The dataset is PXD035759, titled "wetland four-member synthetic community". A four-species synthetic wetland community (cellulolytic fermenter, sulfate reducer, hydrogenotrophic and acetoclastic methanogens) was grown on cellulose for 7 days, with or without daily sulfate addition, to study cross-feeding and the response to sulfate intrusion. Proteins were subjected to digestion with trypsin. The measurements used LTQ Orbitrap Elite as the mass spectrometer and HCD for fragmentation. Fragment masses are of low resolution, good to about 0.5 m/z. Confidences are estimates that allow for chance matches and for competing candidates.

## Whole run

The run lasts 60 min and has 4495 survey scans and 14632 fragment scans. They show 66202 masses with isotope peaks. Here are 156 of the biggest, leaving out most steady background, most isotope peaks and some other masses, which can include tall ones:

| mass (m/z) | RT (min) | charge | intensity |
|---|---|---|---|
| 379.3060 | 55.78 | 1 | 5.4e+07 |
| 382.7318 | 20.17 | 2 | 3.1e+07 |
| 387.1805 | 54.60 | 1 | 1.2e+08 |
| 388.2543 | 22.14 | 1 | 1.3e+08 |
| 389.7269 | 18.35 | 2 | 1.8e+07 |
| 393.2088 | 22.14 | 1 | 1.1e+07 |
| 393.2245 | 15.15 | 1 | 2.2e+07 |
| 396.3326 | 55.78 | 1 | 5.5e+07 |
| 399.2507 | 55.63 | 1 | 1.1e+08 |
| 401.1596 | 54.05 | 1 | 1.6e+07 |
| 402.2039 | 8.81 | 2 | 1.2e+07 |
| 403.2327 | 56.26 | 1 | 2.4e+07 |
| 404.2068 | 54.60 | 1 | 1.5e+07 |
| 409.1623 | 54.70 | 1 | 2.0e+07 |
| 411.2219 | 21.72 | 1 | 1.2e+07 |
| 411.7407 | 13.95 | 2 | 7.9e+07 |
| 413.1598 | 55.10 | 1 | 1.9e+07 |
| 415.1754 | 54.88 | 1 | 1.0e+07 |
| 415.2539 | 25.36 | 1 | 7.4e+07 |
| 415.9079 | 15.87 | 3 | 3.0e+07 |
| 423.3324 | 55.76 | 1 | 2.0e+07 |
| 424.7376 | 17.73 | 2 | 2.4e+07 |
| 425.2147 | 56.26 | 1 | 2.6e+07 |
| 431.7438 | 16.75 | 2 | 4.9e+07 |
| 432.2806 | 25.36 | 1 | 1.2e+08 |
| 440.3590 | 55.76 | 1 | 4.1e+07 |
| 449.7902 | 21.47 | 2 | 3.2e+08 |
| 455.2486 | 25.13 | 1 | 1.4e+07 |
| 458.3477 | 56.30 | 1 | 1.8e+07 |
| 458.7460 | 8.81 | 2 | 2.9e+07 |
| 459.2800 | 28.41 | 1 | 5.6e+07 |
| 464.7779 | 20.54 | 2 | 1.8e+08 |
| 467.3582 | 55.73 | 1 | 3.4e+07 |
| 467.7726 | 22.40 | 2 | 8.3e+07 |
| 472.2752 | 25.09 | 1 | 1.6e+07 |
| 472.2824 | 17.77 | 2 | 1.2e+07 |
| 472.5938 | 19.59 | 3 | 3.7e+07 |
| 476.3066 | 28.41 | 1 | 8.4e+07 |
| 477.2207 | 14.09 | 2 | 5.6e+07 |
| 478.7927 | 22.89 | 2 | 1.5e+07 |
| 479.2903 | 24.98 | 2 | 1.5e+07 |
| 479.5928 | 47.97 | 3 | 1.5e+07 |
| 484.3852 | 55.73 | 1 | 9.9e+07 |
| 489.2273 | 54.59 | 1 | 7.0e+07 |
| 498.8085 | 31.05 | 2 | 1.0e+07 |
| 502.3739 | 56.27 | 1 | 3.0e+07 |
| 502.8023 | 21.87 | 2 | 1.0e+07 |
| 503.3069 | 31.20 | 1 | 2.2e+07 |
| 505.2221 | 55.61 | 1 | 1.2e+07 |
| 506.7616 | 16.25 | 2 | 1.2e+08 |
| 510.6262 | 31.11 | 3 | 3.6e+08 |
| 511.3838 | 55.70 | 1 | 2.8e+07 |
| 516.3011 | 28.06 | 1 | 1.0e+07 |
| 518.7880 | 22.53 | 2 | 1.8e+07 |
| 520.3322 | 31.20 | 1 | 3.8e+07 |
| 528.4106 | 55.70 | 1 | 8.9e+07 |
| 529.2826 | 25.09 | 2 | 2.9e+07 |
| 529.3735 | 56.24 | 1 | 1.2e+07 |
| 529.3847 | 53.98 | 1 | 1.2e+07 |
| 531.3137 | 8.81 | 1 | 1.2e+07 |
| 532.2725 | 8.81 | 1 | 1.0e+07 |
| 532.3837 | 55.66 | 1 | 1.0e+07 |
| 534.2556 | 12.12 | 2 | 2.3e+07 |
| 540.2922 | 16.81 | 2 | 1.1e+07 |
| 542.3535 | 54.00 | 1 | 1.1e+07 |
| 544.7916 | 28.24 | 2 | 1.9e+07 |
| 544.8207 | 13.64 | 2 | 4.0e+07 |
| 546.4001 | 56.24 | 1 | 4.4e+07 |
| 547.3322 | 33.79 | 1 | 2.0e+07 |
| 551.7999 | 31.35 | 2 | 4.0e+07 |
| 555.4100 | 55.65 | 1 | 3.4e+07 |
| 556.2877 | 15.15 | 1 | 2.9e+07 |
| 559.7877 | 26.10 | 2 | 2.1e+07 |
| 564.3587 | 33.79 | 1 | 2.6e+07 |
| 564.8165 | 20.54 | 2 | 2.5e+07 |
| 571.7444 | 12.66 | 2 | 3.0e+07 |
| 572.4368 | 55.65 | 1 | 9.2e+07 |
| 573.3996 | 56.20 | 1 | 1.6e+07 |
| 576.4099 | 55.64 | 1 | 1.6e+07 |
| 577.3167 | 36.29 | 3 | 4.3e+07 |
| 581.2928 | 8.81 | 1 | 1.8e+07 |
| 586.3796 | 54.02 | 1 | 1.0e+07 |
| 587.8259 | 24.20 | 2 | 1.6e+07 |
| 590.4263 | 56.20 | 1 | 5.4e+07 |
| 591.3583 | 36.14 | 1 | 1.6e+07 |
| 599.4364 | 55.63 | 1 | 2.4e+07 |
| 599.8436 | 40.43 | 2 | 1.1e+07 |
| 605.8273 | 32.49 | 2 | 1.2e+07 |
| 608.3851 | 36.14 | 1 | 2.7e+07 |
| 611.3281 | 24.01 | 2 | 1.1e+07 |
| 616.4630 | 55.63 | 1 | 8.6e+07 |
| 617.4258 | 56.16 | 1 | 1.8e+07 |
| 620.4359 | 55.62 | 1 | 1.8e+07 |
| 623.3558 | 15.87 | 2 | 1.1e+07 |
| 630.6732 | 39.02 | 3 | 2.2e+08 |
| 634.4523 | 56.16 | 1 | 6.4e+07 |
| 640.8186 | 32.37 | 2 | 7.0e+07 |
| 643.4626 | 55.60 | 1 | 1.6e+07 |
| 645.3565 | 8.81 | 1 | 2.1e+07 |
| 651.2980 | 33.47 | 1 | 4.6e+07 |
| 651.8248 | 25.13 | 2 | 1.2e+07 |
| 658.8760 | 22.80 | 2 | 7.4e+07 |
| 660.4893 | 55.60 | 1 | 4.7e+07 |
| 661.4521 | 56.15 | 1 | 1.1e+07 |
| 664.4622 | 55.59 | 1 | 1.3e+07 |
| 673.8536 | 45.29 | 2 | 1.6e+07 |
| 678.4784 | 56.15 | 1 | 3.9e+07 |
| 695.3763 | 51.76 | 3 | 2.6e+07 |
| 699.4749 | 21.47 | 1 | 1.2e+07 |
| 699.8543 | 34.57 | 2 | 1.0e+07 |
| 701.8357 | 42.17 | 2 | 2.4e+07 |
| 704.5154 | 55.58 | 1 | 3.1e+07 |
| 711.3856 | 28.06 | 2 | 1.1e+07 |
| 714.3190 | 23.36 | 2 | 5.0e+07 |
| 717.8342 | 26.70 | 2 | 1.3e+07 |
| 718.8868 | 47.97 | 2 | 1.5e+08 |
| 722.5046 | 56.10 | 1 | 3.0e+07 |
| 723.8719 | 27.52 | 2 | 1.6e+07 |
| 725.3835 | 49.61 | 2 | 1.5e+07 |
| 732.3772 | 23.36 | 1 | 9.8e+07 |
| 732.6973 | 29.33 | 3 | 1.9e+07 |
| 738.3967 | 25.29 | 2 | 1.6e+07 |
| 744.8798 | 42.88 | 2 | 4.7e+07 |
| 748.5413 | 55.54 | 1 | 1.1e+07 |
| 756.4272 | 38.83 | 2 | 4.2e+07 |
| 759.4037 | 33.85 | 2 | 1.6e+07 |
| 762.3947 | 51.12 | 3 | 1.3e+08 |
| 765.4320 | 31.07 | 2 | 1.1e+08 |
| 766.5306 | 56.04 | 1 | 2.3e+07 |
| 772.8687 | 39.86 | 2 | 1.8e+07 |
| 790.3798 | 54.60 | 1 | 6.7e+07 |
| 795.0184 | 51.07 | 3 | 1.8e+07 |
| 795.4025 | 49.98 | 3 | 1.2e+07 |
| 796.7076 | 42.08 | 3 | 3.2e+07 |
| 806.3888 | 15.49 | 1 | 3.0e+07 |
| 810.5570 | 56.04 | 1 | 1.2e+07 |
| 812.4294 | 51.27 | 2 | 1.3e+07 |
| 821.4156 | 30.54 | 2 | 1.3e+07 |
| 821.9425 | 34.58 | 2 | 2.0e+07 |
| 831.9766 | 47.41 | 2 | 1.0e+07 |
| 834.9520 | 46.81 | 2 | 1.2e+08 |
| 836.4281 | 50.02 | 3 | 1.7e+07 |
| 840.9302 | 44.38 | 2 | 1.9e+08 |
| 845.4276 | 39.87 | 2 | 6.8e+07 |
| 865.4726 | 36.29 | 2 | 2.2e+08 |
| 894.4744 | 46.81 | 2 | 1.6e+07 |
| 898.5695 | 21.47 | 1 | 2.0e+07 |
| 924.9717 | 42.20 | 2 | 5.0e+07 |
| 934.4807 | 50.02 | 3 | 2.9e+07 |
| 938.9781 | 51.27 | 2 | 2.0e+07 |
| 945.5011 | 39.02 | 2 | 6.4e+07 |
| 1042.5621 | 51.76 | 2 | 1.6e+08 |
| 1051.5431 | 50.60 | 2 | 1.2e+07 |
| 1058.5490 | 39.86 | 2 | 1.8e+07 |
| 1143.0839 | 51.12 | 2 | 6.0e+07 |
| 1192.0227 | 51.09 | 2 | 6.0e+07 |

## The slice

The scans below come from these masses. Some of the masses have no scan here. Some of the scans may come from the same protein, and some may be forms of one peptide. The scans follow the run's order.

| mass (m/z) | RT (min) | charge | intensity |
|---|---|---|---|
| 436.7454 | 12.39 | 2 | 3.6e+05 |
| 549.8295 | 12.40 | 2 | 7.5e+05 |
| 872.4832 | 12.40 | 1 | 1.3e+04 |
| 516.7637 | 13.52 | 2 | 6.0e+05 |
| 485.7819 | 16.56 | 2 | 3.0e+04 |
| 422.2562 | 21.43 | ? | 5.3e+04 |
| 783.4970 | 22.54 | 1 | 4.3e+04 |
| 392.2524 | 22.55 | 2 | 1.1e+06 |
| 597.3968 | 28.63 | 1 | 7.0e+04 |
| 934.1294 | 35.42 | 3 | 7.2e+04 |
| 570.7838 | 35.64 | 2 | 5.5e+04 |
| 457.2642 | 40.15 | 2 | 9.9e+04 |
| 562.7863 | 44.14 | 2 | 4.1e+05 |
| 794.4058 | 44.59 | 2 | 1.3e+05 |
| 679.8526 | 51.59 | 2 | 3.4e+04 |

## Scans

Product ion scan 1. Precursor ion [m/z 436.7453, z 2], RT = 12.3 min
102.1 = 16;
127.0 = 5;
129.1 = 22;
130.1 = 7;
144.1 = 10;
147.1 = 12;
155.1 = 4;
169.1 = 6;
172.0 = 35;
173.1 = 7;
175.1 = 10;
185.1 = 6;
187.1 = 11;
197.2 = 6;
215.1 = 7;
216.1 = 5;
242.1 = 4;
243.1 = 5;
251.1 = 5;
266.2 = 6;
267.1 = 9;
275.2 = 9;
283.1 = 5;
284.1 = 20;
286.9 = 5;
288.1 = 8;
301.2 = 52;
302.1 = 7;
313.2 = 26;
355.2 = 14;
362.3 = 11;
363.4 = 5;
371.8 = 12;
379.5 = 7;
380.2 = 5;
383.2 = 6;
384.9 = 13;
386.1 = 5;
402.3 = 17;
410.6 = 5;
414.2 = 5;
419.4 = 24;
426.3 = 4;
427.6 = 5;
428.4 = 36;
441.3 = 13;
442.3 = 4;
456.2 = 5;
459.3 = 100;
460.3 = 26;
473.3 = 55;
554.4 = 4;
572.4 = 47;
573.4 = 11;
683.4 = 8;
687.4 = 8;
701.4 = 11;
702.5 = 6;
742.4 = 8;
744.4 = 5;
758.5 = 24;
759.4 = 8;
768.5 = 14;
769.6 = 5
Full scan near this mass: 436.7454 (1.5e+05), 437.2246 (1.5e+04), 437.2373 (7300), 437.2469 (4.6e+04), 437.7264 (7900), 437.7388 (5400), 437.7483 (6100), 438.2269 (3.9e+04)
Assignment: NGEIPSKK (prob. 0.99)
From: Histidine triad (HIT) protein (Ccel_2095, B8I407)
Assignments: 147.1 = y1 +K, 275.2 = y2 +K, 362.3 = y3 +S, 459.3 = y4 +P, 572.4 = y5 +I, 701.4 = y6 +E, 758.5 = y7 +G, 172.0 = b2 +NG, 301.2 = b3 +E, 414.2 = b4 +I, 129.1 = y1-H2O, 441.3 = y4-H2O, 554.4 = y5-H2O, 683.4 = y6-H2O, 155.1 = b2-NH3, 283.1 = b3-H2O, 284.1 = b3-NH3, 144.1 = a2, 460.3 = y4 isotope, 573.4 = y5 isotope, 702.5 = y6 isotope, 759.4 = y7 isotope

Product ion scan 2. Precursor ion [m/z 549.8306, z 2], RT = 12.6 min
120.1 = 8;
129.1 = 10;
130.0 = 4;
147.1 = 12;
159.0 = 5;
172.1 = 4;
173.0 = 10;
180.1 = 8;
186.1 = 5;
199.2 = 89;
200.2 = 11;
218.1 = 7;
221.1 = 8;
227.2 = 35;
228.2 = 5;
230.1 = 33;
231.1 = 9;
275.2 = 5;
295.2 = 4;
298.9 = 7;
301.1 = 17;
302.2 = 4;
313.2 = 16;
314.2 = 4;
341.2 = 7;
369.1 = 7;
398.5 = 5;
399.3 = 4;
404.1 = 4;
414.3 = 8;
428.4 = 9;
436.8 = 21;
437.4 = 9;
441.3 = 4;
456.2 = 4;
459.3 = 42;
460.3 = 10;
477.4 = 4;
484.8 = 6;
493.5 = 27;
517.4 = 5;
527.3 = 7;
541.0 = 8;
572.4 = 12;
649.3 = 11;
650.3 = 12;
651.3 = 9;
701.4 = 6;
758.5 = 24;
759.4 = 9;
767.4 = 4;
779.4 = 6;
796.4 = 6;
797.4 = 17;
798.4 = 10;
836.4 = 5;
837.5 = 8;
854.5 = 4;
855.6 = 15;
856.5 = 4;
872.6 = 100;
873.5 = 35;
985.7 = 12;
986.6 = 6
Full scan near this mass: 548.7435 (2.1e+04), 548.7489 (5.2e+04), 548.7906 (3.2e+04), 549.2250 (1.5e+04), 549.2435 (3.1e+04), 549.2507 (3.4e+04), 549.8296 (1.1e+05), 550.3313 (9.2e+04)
Relative to scan 1, the neutral mass is about 226.17 Da heavier. The two peak together, so the shorter may have broken off the longer in the ion source. The peaks in common include scan 1's y1, y2, y4, y5, y6 and y7. Moved by the same mass: scan 1's b3 to 527.3 (b5 here).
Assignment: IINGEIPSKK (prob. 0.99)
From: Histidine triad (HIT) protein (Ccel_2095, B8I407)
Assignments: 147.1 = y1 +K, 275.2 = y2 +K, 459.3 = y4 +PS, 572.4 = y5 +I, 701.4 = y6 +E, 758.5 = y7 +G, 872.6 = y8 +N, 436.8 = y8++, 985.7 = y9 +I, 493.5 = y9++, 227.2 = b2 +II, 341.2 = b3 +N, 527.3 = b5 +GE, 129.1 = y1-H2O, 441.3 = y4-H2O, 854.5 = y8-H2O, 855.6 = y8-NH3, 199.2 = a2, 313.2 = a3, 541.0 = p-H2O++, 460.3 = y4 isotope, 759.4 = y7 isotope, 856.5 = y8-NH3 isotope, 873.5 = y8 isotope, 986.6 = y9 isotope

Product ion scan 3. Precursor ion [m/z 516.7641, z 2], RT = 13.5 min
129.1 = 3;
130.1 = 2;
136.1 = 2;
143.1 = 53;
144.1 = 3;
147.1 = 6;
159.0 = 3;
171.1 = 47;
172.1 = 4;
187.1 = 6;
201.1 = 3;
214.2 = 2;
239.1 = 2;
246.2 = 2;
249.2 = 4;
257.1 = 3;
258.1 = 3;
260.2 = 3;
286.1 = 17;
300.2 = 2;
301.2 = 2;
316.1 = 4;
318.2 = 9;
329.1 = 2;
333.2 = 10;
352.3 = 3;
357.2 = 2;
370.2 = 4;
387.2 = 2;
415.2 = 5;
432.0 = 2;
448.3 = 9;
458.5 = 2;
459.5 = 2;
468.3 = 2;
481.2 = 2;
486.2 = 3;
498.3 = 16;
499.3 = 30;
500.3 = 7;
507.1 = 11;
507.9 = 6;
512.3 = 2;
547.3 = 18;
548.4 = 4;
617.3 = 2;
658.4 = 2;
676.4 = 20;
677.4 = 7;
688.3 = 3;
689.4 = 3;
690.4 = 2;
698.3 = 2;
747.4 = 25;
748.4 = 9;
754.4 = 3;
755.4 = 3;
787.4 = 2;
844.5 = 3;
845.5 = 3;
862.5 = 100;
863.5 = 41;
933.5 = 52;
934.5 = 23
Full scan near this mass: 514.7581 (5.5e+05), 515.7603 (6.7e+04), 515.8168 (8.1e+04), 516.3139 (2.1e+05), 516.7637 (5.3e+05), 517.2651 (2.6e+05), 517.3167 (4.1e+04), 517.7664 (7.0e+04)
Assignment: VADAEVDSVK (prob. 0.99)
From: Tetratricopeptide TPR_2 (Ccel_1448, B8I1X6)
Assignments: 147.1 = y1 +K, 246.2 = y2 +V, 333.2 = y3 +S, 448.3 = y4 +D, 547.3 = y5 +V, 676.4 = y6 +E, 747.4 = y7 +A, 862.5 = y8 +D, 933.5 = y9 +A, 171.1 = b2 +VA, 286.1 = b3 +D, 357.2 = b4 +A, 486.2 = b5 +E, 787.4 = b8 +VDS, 129.1 = y1-H2O, 316.1 = y3-NH3, 658.4 = y6-H2O, 844.5 = y8-H2O, 468.3 = b5-H2O, 143.1 = a2, 329.1 = a4, 548.4 = y5 isotope, 677.4 = y6 isotope, 748.4 = y7 isotope, 863.5 = y8 isotope, 934.5 = y9 isotope

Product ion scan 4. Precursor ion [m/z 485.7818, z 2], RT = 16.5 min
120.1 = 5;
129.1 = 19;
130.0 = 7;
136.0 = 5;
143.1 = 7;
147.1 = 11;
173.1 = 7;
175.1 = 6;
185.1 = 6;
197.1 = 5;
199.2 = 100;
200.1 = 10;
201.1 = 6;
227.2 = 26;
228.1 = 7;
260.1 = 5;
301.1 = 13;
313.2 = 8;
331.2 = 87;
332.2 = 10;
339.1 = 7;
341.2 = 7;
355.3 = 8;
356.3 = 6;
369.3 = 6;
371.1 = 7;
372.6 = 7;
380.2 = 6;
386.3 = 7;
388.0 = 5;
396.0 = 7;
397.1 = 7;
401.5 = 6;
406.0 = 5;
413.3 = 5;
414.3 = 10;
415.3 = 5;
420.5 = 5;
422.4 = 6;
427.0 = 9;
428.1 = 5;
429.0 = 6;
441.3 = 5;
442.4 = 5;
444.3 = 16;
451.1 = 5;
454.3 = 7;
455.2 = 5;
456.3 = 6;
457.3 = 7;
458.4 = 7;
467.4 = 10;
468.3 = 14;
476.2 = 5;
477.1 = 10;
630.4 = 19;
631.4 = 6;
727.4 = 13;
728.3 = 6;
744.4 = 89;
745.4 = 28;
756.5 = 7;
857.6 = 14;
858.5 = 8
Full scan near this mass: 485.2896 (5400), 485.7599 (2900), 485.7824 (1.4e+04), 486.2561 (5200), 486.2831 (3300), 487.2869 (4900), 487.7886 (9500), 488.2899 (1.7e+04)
Relative to scan 2, the neutral mass is about 128.10 Da lighter. Shared peaks include that scan's b2, b3 and y1. Moved by the same mass: that scan's y4 to 331.2 (y3 here), y5 to 444.3 (y4 here), y7 to 630.4 (y6 here), y8 to 744.4 (y7 here), y9 to 857.6 (y8 here).
Assignment: IINGEIPSK (prob. 0.99)
From: Histidine triad (HIT) protein (Ccel_2095, B8I407)
Assignments: 147.1 = y1 +K, 331.2 = y3 +PS, 444.3 = y4 +I, 630.4 = y6 +GE, 744.4 = y7 +N, 857.6 = y8 +I, 227.2 = b2 +II, 341.2 = b3 +N, 129.1 = y1-H2O, 727.4 = y7-NH3, 380.2 = b4-H2O, 199.2 = a2, 313.2 = a3 or y3-H2O, 477.1 = p-H2O++, 631.4 = y6 isotope, 728.3 = y7-NH3 isotope, 745.4 = y7 isotope, 858.5 = y8 isotope

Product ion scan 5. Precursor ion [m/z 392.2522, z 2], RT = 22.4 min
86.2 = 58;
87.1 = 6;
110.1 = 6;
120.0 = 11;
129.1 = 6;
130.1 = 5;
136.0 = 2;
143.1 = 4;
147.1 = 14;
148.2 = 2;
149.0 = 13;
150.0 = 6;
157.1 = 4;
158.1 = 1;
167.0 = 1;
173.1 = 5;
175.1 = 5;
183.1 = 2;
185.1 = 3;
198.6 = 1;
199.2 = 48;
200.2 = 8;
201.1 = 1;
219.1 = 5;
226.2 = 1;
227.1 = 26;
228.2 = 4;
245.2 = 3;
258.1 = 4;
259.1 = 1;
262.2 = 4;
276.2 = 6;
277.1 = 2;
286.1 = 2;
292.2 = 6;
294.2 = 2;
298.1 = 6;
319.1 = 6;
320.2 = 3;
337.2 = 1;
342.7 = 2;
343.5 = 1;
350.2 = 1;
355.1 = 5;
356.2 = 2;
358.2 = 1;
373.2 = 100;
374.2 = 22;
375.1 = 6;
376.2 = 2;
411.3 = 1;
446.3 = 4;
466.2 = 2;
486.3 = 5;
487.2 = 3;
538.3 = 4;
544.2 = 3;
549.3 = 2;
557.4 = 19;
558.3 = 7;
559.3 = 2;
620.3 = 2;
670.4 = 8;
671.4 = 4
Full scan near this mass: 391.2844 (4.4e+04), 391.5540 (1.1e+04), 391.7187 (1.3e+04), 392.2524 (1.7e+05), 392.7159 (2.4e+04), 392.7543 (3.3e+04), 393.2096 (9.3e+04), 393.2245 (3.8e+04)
Assignment: LLAIPEK (prob. 0.99)
From: Tetratricopeptide TPR_2 (Ccel_1448, B8I1X6)
Assignments: 147.1 = y1 +K, 276.2 = y2 +E, 373.2 = y3 +P, 486.3 = y4 +I, 557.4 = y5 +A, 670.4 = y6 +L, 227.1 = b2 +LL, 298.1 = b3 +A, 129.1 = y1-H2O, 258.1 = y2-H2O, 199.2 = a2, 374.2 = y3 isotope, 558.3 = y5 isotope, 671.4 = y6 isotope

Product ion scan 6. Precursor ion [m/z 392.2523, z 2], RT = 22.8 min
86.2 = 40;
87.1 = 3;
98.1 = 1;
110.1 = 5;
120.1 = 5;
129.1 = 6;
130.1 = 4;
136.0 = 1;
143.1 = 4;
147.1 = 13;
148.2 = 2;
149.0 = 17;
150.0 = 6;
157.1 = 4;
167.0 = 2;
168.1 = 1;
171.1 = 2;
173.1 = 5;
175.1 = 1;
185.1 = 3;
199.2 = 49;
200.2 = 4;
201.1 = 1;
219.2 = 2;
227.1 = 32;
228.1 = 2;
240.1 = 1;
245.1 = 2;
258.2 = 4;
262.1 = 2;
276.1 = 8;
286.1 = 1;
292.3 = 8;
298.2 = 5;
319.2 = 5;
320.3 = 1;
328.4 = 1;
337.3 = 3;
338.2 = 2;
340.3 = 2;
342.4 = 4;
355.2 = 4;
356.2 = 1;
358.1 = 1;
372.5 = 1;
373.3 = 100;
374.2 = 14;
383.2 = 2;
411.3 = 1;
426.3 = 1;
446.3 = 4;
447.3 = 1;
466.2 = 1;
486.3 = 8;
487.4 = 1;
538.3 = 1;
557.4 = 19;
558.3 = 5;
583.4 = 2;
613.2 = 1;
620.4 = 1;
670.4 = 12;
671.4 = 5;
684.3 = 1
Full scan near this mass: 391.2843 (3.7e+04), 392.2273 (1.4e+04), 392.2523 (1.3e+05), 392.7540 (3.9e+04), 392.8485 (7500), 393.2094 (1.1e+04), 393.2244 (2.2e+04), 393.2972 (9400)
The same precursor as scan 5 and at about the same time. Shared peaks include that scan's b2, b3, y1, y2, y3, y4, y5 and y6.
Assignment: LLAIPEK (prob. 0.99)
From: Tetratricopeptide TPR_2 (Ccel_1448, B8I1X6)
Assignments: 147.1 = y1 +K, 276.1 = y2 +E, 373.3 = y3 +P, 486.3 = y4 +I, 557.4 = y5 +A, 670.4 = y6 +L, 227.1 = b2 +LL, 298.2 = b3 +A, 129.1 = y1-H2O, 258.2 = y2-H2O, 355.2 = y3-H2O, 199.2 = a2, 374.2 = y3 isotope, 487.4 = y4 isotope, 558.3 = y5 isotope, 671.4 = y6 isotope

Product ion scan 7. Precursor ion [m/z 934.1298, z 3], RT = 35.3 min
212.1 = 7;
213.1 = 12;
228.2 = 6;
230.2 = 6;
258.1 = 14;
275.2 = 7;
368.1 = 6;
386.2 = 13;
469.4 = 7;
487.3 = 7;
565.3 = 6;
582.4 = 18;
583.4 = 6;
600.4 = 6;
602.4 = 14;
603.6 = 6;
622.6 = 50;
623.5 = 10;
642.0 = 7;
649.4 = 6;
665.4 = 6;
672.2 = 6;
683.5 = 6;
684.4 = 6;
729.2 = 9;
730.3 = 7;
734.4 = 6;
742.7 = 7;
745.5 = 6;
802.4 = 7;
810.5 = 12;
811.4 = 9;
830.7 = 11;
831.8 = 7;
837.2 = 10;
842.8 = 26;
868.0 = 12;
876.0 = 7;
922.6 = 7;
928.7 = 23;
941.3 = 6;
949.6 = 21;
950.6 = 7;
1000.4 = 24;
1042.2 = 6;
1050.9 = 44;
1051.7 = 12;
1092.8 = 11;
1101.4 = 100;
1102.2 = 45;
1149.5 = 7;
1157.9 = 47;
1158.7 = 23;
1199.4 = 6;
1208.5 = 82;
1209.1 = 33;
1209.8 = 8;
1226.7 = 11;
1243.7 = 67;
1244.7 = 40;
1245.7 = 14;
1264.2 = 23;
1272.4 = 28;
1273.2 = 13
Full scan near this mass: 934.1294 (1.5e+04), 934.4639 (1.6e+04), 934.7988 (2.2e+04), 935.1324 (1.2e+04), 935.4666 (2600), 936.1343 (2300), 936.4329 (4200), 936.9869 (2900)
Assignment: TGVQTLTTTYDYNVPNSNNN[Deamidated]SLVRK (prob. 0.30); alternatively TGVQTLTTTYDYNVPNSN[Deamidated]NNSLVRK (prob. 0.30); alternatively TGVQTLTTTYDYNVPN[Deamidated]SNNNSLVRK (prob. 0.20); alternatively TGVQTLTTTYDYNVPNSNN[Deamidated]NSLVRK (prob. 0.15)
The doubt is over which residue is modified.
From: S-layer domain protein (Ccel_0289, B8I596)
Assignments, taking the likeliest candidate: 602.4 = y5, 1243.7 = y11, 622.6 = y11++, 729.2 = y13++ +NV, 810.5 = y14++ +Y, 868.0 = y15++ +D, 949.6 = y16++ +Y, 1000.4 = y17++ +T, 1050.9 = y18++ +T, 1101.4 = y19++ +T, 1157.9 = y20++ +L, 1208.5 = y21++ +T, 1272.4 = y22++ +Q, 258.1 = b3 +TGV, 386.2 = b4 +Q, 487.3 = b5 +T, 600.4 = b6 +L, 802.4 = b8 +TT, 1226.7 = y11-NH3, 368.1 = b4-H2O, 469.4 = b5-H2O, 582.4 = b6-H2O, 683.5 = b7-H2O, 230.2 = a3, 603.6 = y5 isotope, 1244.7 = y11 isotope

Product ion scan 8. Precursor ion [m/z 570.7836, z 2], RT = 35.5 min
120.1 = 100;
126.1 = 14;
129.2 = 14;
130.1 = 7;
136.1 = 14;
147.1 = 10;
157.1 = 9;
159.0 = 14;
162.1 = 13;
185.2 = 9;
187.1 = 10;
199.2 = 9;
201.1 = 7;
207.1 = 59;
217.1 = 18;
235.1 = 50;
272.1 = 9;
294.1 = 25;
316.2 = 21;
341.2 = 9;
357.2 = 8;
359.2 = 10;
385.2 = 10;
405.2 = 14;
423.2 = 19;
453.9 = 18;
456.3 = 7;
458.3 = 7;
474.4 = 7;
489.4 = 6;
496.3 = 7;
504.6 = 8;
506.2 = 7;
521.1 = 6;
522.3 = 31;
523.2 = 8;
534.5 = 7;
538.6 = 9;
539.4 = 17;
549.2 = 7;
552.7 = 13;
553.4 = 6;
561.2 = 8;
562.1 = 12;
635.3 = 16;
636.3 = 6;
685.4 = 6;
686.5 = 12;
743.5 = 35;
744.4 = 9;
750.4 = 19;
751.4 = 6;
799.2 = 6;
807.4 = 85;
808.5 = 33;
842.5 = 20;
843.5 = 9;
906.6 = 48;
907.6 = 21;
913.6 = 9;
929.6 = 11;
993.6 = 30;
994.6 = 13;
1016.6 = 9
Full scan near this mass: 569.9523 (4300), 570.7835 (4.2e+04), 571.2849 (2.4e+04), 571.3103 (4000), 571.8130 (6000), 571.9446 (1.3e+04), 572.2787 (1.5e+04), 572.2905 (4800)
Assignment: FSVGDIVEM[Oxidation]K (prob. 0.99)
From: DUF951 domain-containing protein (Ccel_3354, B8I1K8)
Assignments: 147.1 = y1 +K, 294.1 = y2 +M[Oxidation], 423.2 = y3 +E, 522.3 = y4 +V, 635.3 = y5 +I, 750.4 = y6 +D, 807.4 = y7 +G, 906.6 = y8 +V, 453.9 = y8++, 993.6 = y9 +S, 235.1 = b2 +FS, 506.2 = b5 +VGD, 129.2 = y1-H2O, 405.2 = y3-H2O, 217.1 = b2-H2O, 316.2 = b3-H2O, 207.1 = a2, 523.2 = y4 isotope, 636.3 = y5 isotope, 751.4 = y6 isotope, 808.5 = y7 isotope, 907.6 = y8 isotope, 994.6 = y9 isotope

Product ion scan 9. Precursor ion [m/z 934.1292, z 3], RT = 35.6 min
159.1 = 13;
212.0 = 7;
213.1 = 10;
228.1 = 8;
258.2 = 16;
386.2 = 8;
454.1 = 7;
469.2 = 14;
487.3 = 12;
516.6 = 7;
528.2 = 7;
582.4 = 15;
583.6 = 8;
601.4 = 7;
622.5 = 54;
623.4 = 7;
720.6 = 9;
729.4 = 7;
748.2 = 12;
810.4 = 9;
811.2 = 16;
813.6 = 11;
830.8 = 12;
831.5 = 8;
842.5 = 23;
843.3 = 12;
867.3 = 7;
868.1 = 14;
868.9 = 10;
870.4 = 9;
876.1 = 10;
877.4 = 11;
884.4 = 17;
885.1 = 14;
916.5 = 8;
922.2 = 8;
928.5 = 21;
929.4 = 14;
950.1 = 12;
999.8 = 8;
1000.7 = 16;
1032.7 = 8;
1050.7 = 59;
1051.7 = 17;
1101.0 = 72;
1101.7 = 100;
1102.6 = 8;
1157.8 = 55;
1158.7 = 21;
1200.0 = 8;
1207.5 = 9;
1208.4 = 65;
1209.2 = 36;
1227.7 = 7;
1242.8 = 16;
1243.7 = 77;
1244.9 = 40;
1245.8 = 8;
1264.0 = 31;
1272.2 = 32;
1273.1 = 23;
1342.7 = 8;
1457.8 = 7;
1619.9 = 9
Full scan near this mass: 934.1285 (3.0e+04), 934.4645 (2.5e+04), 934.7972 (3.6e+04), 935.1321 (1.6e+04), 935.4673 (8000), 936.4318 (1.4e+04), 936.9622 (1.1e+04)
Assignment: TGVQTLTTTYDYNVPNSN[Deamidated]NNSLVRK (prob. 0.40); alternatively TGVQTLTTTYDYNVPNSNN[Deamidated]NSLVRK (prob. 0.20); alternatively TGVQTLTTTYDYNVPNSNNN[Deamidated]SLVRK (prob. 0.20); alternatively TGVQTLTTTYDYNVPN[Deamidated]SNNNSLVRK (prob. 0.10)
The doubt is over which residue is modified.
From: S-layer domain protein (Ccel_0289, B8I596)
Assignments, taking the likeliest candidate: 1032.7 = y9, 1243.7 = y11 +PN, 622.5 = y11++, 1342.7 = y12 +V, 1619.9 = y14 +YN, 810.4 = y14++, 868.1 = y15++ +D, 999.8 = y17++ +TY, 1050.7 = y18++ +T, 1101.0 = y19++ +T, 1157.8 = y20++ +L, 1208.4 = y21++ +T, 1272.2 = y22++ +Q, 159.1 = b2 +TG, 258.2 = b3 +V, 386.2 = b4 +Q, 487.3 = b5 +T, 1200.0 = b22++, 469.2 = b5-H2O, 582.4 = b6-H2O, 1244.9 = y11 isotope

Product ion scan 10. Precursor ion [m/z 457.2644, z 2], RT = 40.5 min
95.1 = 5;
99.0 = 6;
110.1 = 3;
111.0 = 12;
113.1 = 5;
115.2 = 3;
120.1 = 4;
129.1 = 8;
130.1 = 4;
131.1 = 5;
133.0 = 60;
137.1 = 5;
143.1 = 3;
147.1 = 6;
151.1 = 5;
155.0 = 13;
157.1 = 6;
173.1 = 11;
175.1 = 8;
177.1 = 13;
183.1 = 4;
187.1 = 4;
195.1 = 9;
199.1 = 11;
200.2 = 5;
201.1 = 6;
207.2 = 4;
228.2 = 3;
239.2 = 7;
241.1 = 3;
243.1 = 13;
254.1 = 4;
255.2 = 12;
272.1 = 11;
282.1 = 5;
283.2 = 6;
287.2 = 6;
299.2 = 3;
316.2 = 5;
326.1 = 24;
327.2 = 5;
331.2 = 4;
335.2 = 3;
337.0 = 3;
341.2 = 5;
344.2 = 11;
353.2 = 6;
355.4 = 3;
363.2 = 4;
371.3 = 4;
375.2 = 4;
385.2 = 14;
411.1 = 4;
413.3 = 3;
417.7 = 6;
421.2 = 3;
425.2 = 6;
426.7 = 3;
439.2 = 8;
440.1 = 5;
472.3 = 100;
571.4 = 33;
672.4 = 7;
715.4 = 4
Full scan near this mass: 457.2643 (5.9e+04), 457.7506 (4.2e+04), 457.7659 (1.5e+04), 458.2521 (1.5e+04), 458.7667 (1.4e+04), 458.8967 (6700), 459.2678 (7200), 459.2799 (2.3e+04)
Assignment: AGITGNKPR (prob. 0.70)
From: Putative methanogenesis marker protein 14 (MCON_2846, F4C0N2, Methanothrix soehngenii), if the peptide is right
Assignments: 175.1 = y1 +R, 272.1 = y2 +P, 571.4 = y5 +GNK, 672.4 = y6 +T, 129.1 = b2 +AG, 157.1 = y1-H2O, 255.2 = y2-NH3, 111.0 = b2-H2O

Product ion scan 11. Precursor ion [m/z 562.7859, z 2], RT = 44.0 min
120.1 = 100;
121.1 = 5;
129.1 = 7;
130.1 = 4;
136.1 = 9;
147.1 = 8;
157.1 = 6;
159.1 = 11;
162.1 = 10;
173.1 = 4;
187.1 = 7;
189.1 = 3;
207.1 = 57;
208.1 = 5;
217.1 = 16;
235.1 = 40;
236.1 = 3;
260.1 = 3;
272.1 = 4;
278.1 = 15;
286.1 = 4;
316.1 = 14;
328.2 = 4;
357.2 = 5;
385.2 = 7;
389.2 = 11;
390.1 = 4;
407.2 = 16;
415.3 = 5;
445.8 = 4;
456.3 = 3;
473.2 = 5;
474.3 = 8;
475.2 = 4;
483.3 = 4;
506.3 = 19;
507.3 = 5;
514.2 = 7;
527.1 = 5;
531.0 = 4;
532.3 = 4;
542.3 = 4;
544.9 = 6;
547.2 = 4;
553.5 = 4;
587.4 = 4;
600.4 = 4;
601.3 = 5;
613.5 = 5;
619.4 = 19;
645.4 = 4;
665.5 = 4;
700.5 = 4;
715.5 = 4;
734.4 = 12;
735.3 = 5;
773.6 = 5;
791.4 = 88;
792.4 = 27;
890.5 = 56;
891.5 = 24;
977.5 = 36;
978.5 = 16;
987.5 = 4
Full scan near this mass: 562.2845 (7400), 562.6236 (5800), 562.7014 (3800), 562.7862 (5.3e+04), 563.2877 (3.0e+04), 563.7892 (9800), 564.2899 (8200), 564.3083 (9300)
Compared with scan 8, this peptide measures about 16.00 Da lighter. Recurring here: that scan's b2 and y1. Moved by the same mass: scan 8's y2 to 278.1, y3 to 407.2, y6 to 734.4, y7 to 791.4, y8 to 890.5.
Assignment: FSVGDIVEMK (prob. 0.99)
From: DUF951 domain-containing protein (Ccel_3354, B8I1K8)
Assignments: 147.1 = y1 +K, 278.1 = y2 +M, 407.2 = y3 +E, 734.4 = y6 +DIV, 791.4 = y7 +G, 890.5 = y8 +V, 445.8 = y8++, 977.5 = y9 +S, 235.1 = b2 +FS, 978.5 = b9, 129.1 = y1-H2O, 260.1 = y2-H2O, 389.2 = y3-H2O, 217.1 = b2-H2O, 316.1 = b3-H2O, 700.5 = b7-H2O, 207.1 = a2, 506.3 = y4 or b5, 619.4 = y5 or b6, 735.3 = y6 isotope, 792.4 = y7 isotope, 891.5 = y8 isotope

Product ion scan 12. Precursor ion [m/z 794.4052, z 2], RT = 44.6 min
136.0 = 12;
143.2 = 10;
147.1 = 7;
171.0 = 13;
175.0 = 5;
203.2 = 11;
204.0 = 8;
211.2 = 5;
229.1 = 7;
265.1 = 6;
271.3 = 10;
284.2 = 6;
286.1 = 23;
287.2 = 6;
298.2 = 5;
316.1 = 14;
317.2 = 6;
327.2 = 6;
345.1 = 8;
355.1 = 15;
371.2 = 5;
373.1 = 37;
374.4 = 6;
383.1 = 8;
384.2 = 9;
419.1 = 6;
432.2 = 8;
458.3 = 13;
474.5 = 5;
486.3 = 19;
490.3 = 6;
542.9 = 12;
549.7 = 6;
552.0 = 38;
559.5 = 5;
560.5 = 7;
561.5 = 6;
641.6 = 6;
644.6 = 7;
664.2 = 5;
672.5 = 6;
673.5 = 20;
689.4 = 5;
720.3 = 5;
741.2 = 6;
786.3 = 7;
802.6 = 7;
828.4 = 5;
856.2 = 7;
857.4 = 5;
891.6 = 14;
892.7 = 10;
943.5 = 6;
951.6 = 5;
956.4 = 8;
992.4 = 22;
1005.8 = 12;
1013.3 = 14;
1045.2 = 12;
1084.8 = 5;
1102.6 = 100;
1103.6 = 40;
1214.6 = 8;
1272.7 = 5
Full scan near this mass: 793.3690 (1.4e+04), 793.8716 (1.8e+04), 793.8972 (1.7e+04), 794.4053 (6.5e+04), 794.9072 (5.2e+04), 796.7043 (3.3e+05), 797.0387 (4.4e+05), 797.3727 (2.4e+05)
Assignment: SDLGLPNSMLQDAVK (prob. 0.99)
From: Regulatory protein RecX (MCON_0807, F4BY95, Methanothrix soehngenii)
Assignments: 147.1 = y1 +K, 432.2 = y4 +DAV, 560.5 = y5 +Q, 673.5 = y6 +L, 891.6 = y8 +SM, 1005.8 = y9 +N, 1102.6 = y10 +P, 552.0 = y10++, 1272.7 = y12 +GL, 203.2 = b2 +SD, 316.1 = b3 +L, 373.1 = b4 +G, 486.3 = b5 +L, 1084.8 = y10-H2O, 542.9 = y10-H2O++, 298.2 = b3-H2O, 355.1 = b4-H2O, 175.0 = a2, 458.3 = a5, 892.7 = y8 isotope, 1103.6 = y10 isotope

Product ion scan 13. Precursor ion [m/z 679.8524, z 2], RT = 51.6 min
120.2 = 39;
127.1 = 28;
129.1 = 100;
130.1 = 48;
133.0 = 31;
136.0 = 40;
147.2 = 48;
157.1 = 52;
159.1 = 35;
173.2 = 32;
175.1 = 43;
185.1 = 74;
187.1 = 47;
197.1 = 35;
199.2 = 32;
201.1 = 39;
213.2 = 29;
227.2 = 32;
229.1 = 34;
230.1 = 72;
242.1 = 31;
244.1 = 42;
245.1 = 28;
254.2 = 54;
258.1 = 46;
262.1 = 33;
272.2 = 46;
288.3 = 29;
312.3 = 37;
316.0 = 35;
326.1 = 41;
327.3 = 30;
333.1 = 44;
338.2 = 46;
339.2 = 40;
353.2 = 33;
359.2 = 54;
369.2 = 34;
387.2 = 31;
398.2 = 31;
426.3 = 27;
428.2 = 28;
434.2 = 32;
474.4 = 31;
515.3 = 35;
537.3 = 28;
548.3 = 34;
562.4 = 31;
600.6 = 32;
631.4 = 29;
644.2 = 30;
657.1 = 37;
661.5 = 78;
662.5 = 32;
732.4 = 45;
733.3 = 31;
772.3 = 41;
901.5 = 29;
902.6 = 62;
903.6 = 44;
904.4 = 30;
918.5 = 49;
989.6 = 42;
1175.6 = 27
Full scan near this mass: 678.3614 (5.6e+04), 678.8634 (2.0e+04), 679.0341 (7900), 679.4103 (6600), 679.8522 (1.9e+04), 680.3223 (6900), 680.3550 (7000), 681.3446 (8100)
Assignment: no peptide assigned

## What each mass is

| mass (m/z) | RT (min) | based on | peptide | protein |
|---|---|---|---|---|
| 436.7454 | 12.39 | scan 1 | NGEIPSKK | Histidine triad (HIT) protein (B8I407) |
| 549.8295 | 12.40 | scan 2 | IINGEIPSKK | Histidine triad (HIT) protein (B8I407) |
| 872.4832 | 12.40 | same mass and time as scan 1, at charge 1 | NGEIPSKK | Histidine triad (HIT) protein (B8I407) |
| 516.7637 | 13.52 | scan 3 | VADAEVDSVK | Tetratricopeptide TPR_2 (B8I1X6) |
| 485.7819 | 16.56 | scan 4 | IINGEIPSK | Histidine triad (HIT) protein (B8I407) |
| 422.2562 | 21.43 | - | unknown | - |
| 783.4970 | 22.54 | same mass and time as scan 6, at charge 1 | LLAIPEK | Tetratricopeptide TPR_2 (B8I1X6) |
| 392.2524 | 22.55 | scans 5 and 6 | LLAIPEK | Tetratricopeptide TPR_2 (B8I1X6) |
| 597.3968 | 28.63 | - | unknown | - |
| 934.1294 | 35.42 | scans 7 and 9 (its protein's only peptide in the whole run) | TGVQTLTTTYDYNVPNSN[Deamidated]NNSLVRK (site uncertain) | S-layer domain protein (B8I596) (rests on one peptide) |
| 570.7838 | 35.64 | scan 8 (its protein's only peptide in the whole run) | FSVGDIVEM[Oxidation]K | DUF951 domain-containing protein (B8I1K8) (rests on one peptide) |
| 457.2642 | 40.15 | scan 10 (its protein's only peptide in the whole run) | AGITGNKPR (uncertain) | Putative methanogenesis marker protein 14 (F4C0N2), if the peptide is right (rests on one peptide) |
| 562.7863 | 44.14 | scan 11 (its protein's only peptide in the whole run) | FSVGDIVEMK | DUF951 domain-containing protein (B8I1K8) (rests on one peptide) |
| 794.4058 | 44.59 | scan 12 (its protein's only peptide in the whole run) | SDLGLPNSMLQDAVK | Regulatory protein RecX (F4BY95) (rests on one peptide) |
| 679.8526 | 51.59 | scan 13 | unknown | - |

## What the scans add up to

- Scans 1, 2 and 4: 3 peptides of Histidine triad (HIT) protein (Ccel_2095, B8I407). These scans cover residues 9-18 of its 114 residues.
- Scans 3, 5 and 6: 2 peptides of Tetratricopeptide TPR_2 (Ccel_1448, B8I1X6). These scans cover residues 91-100 and 262-268 of its 374 residues.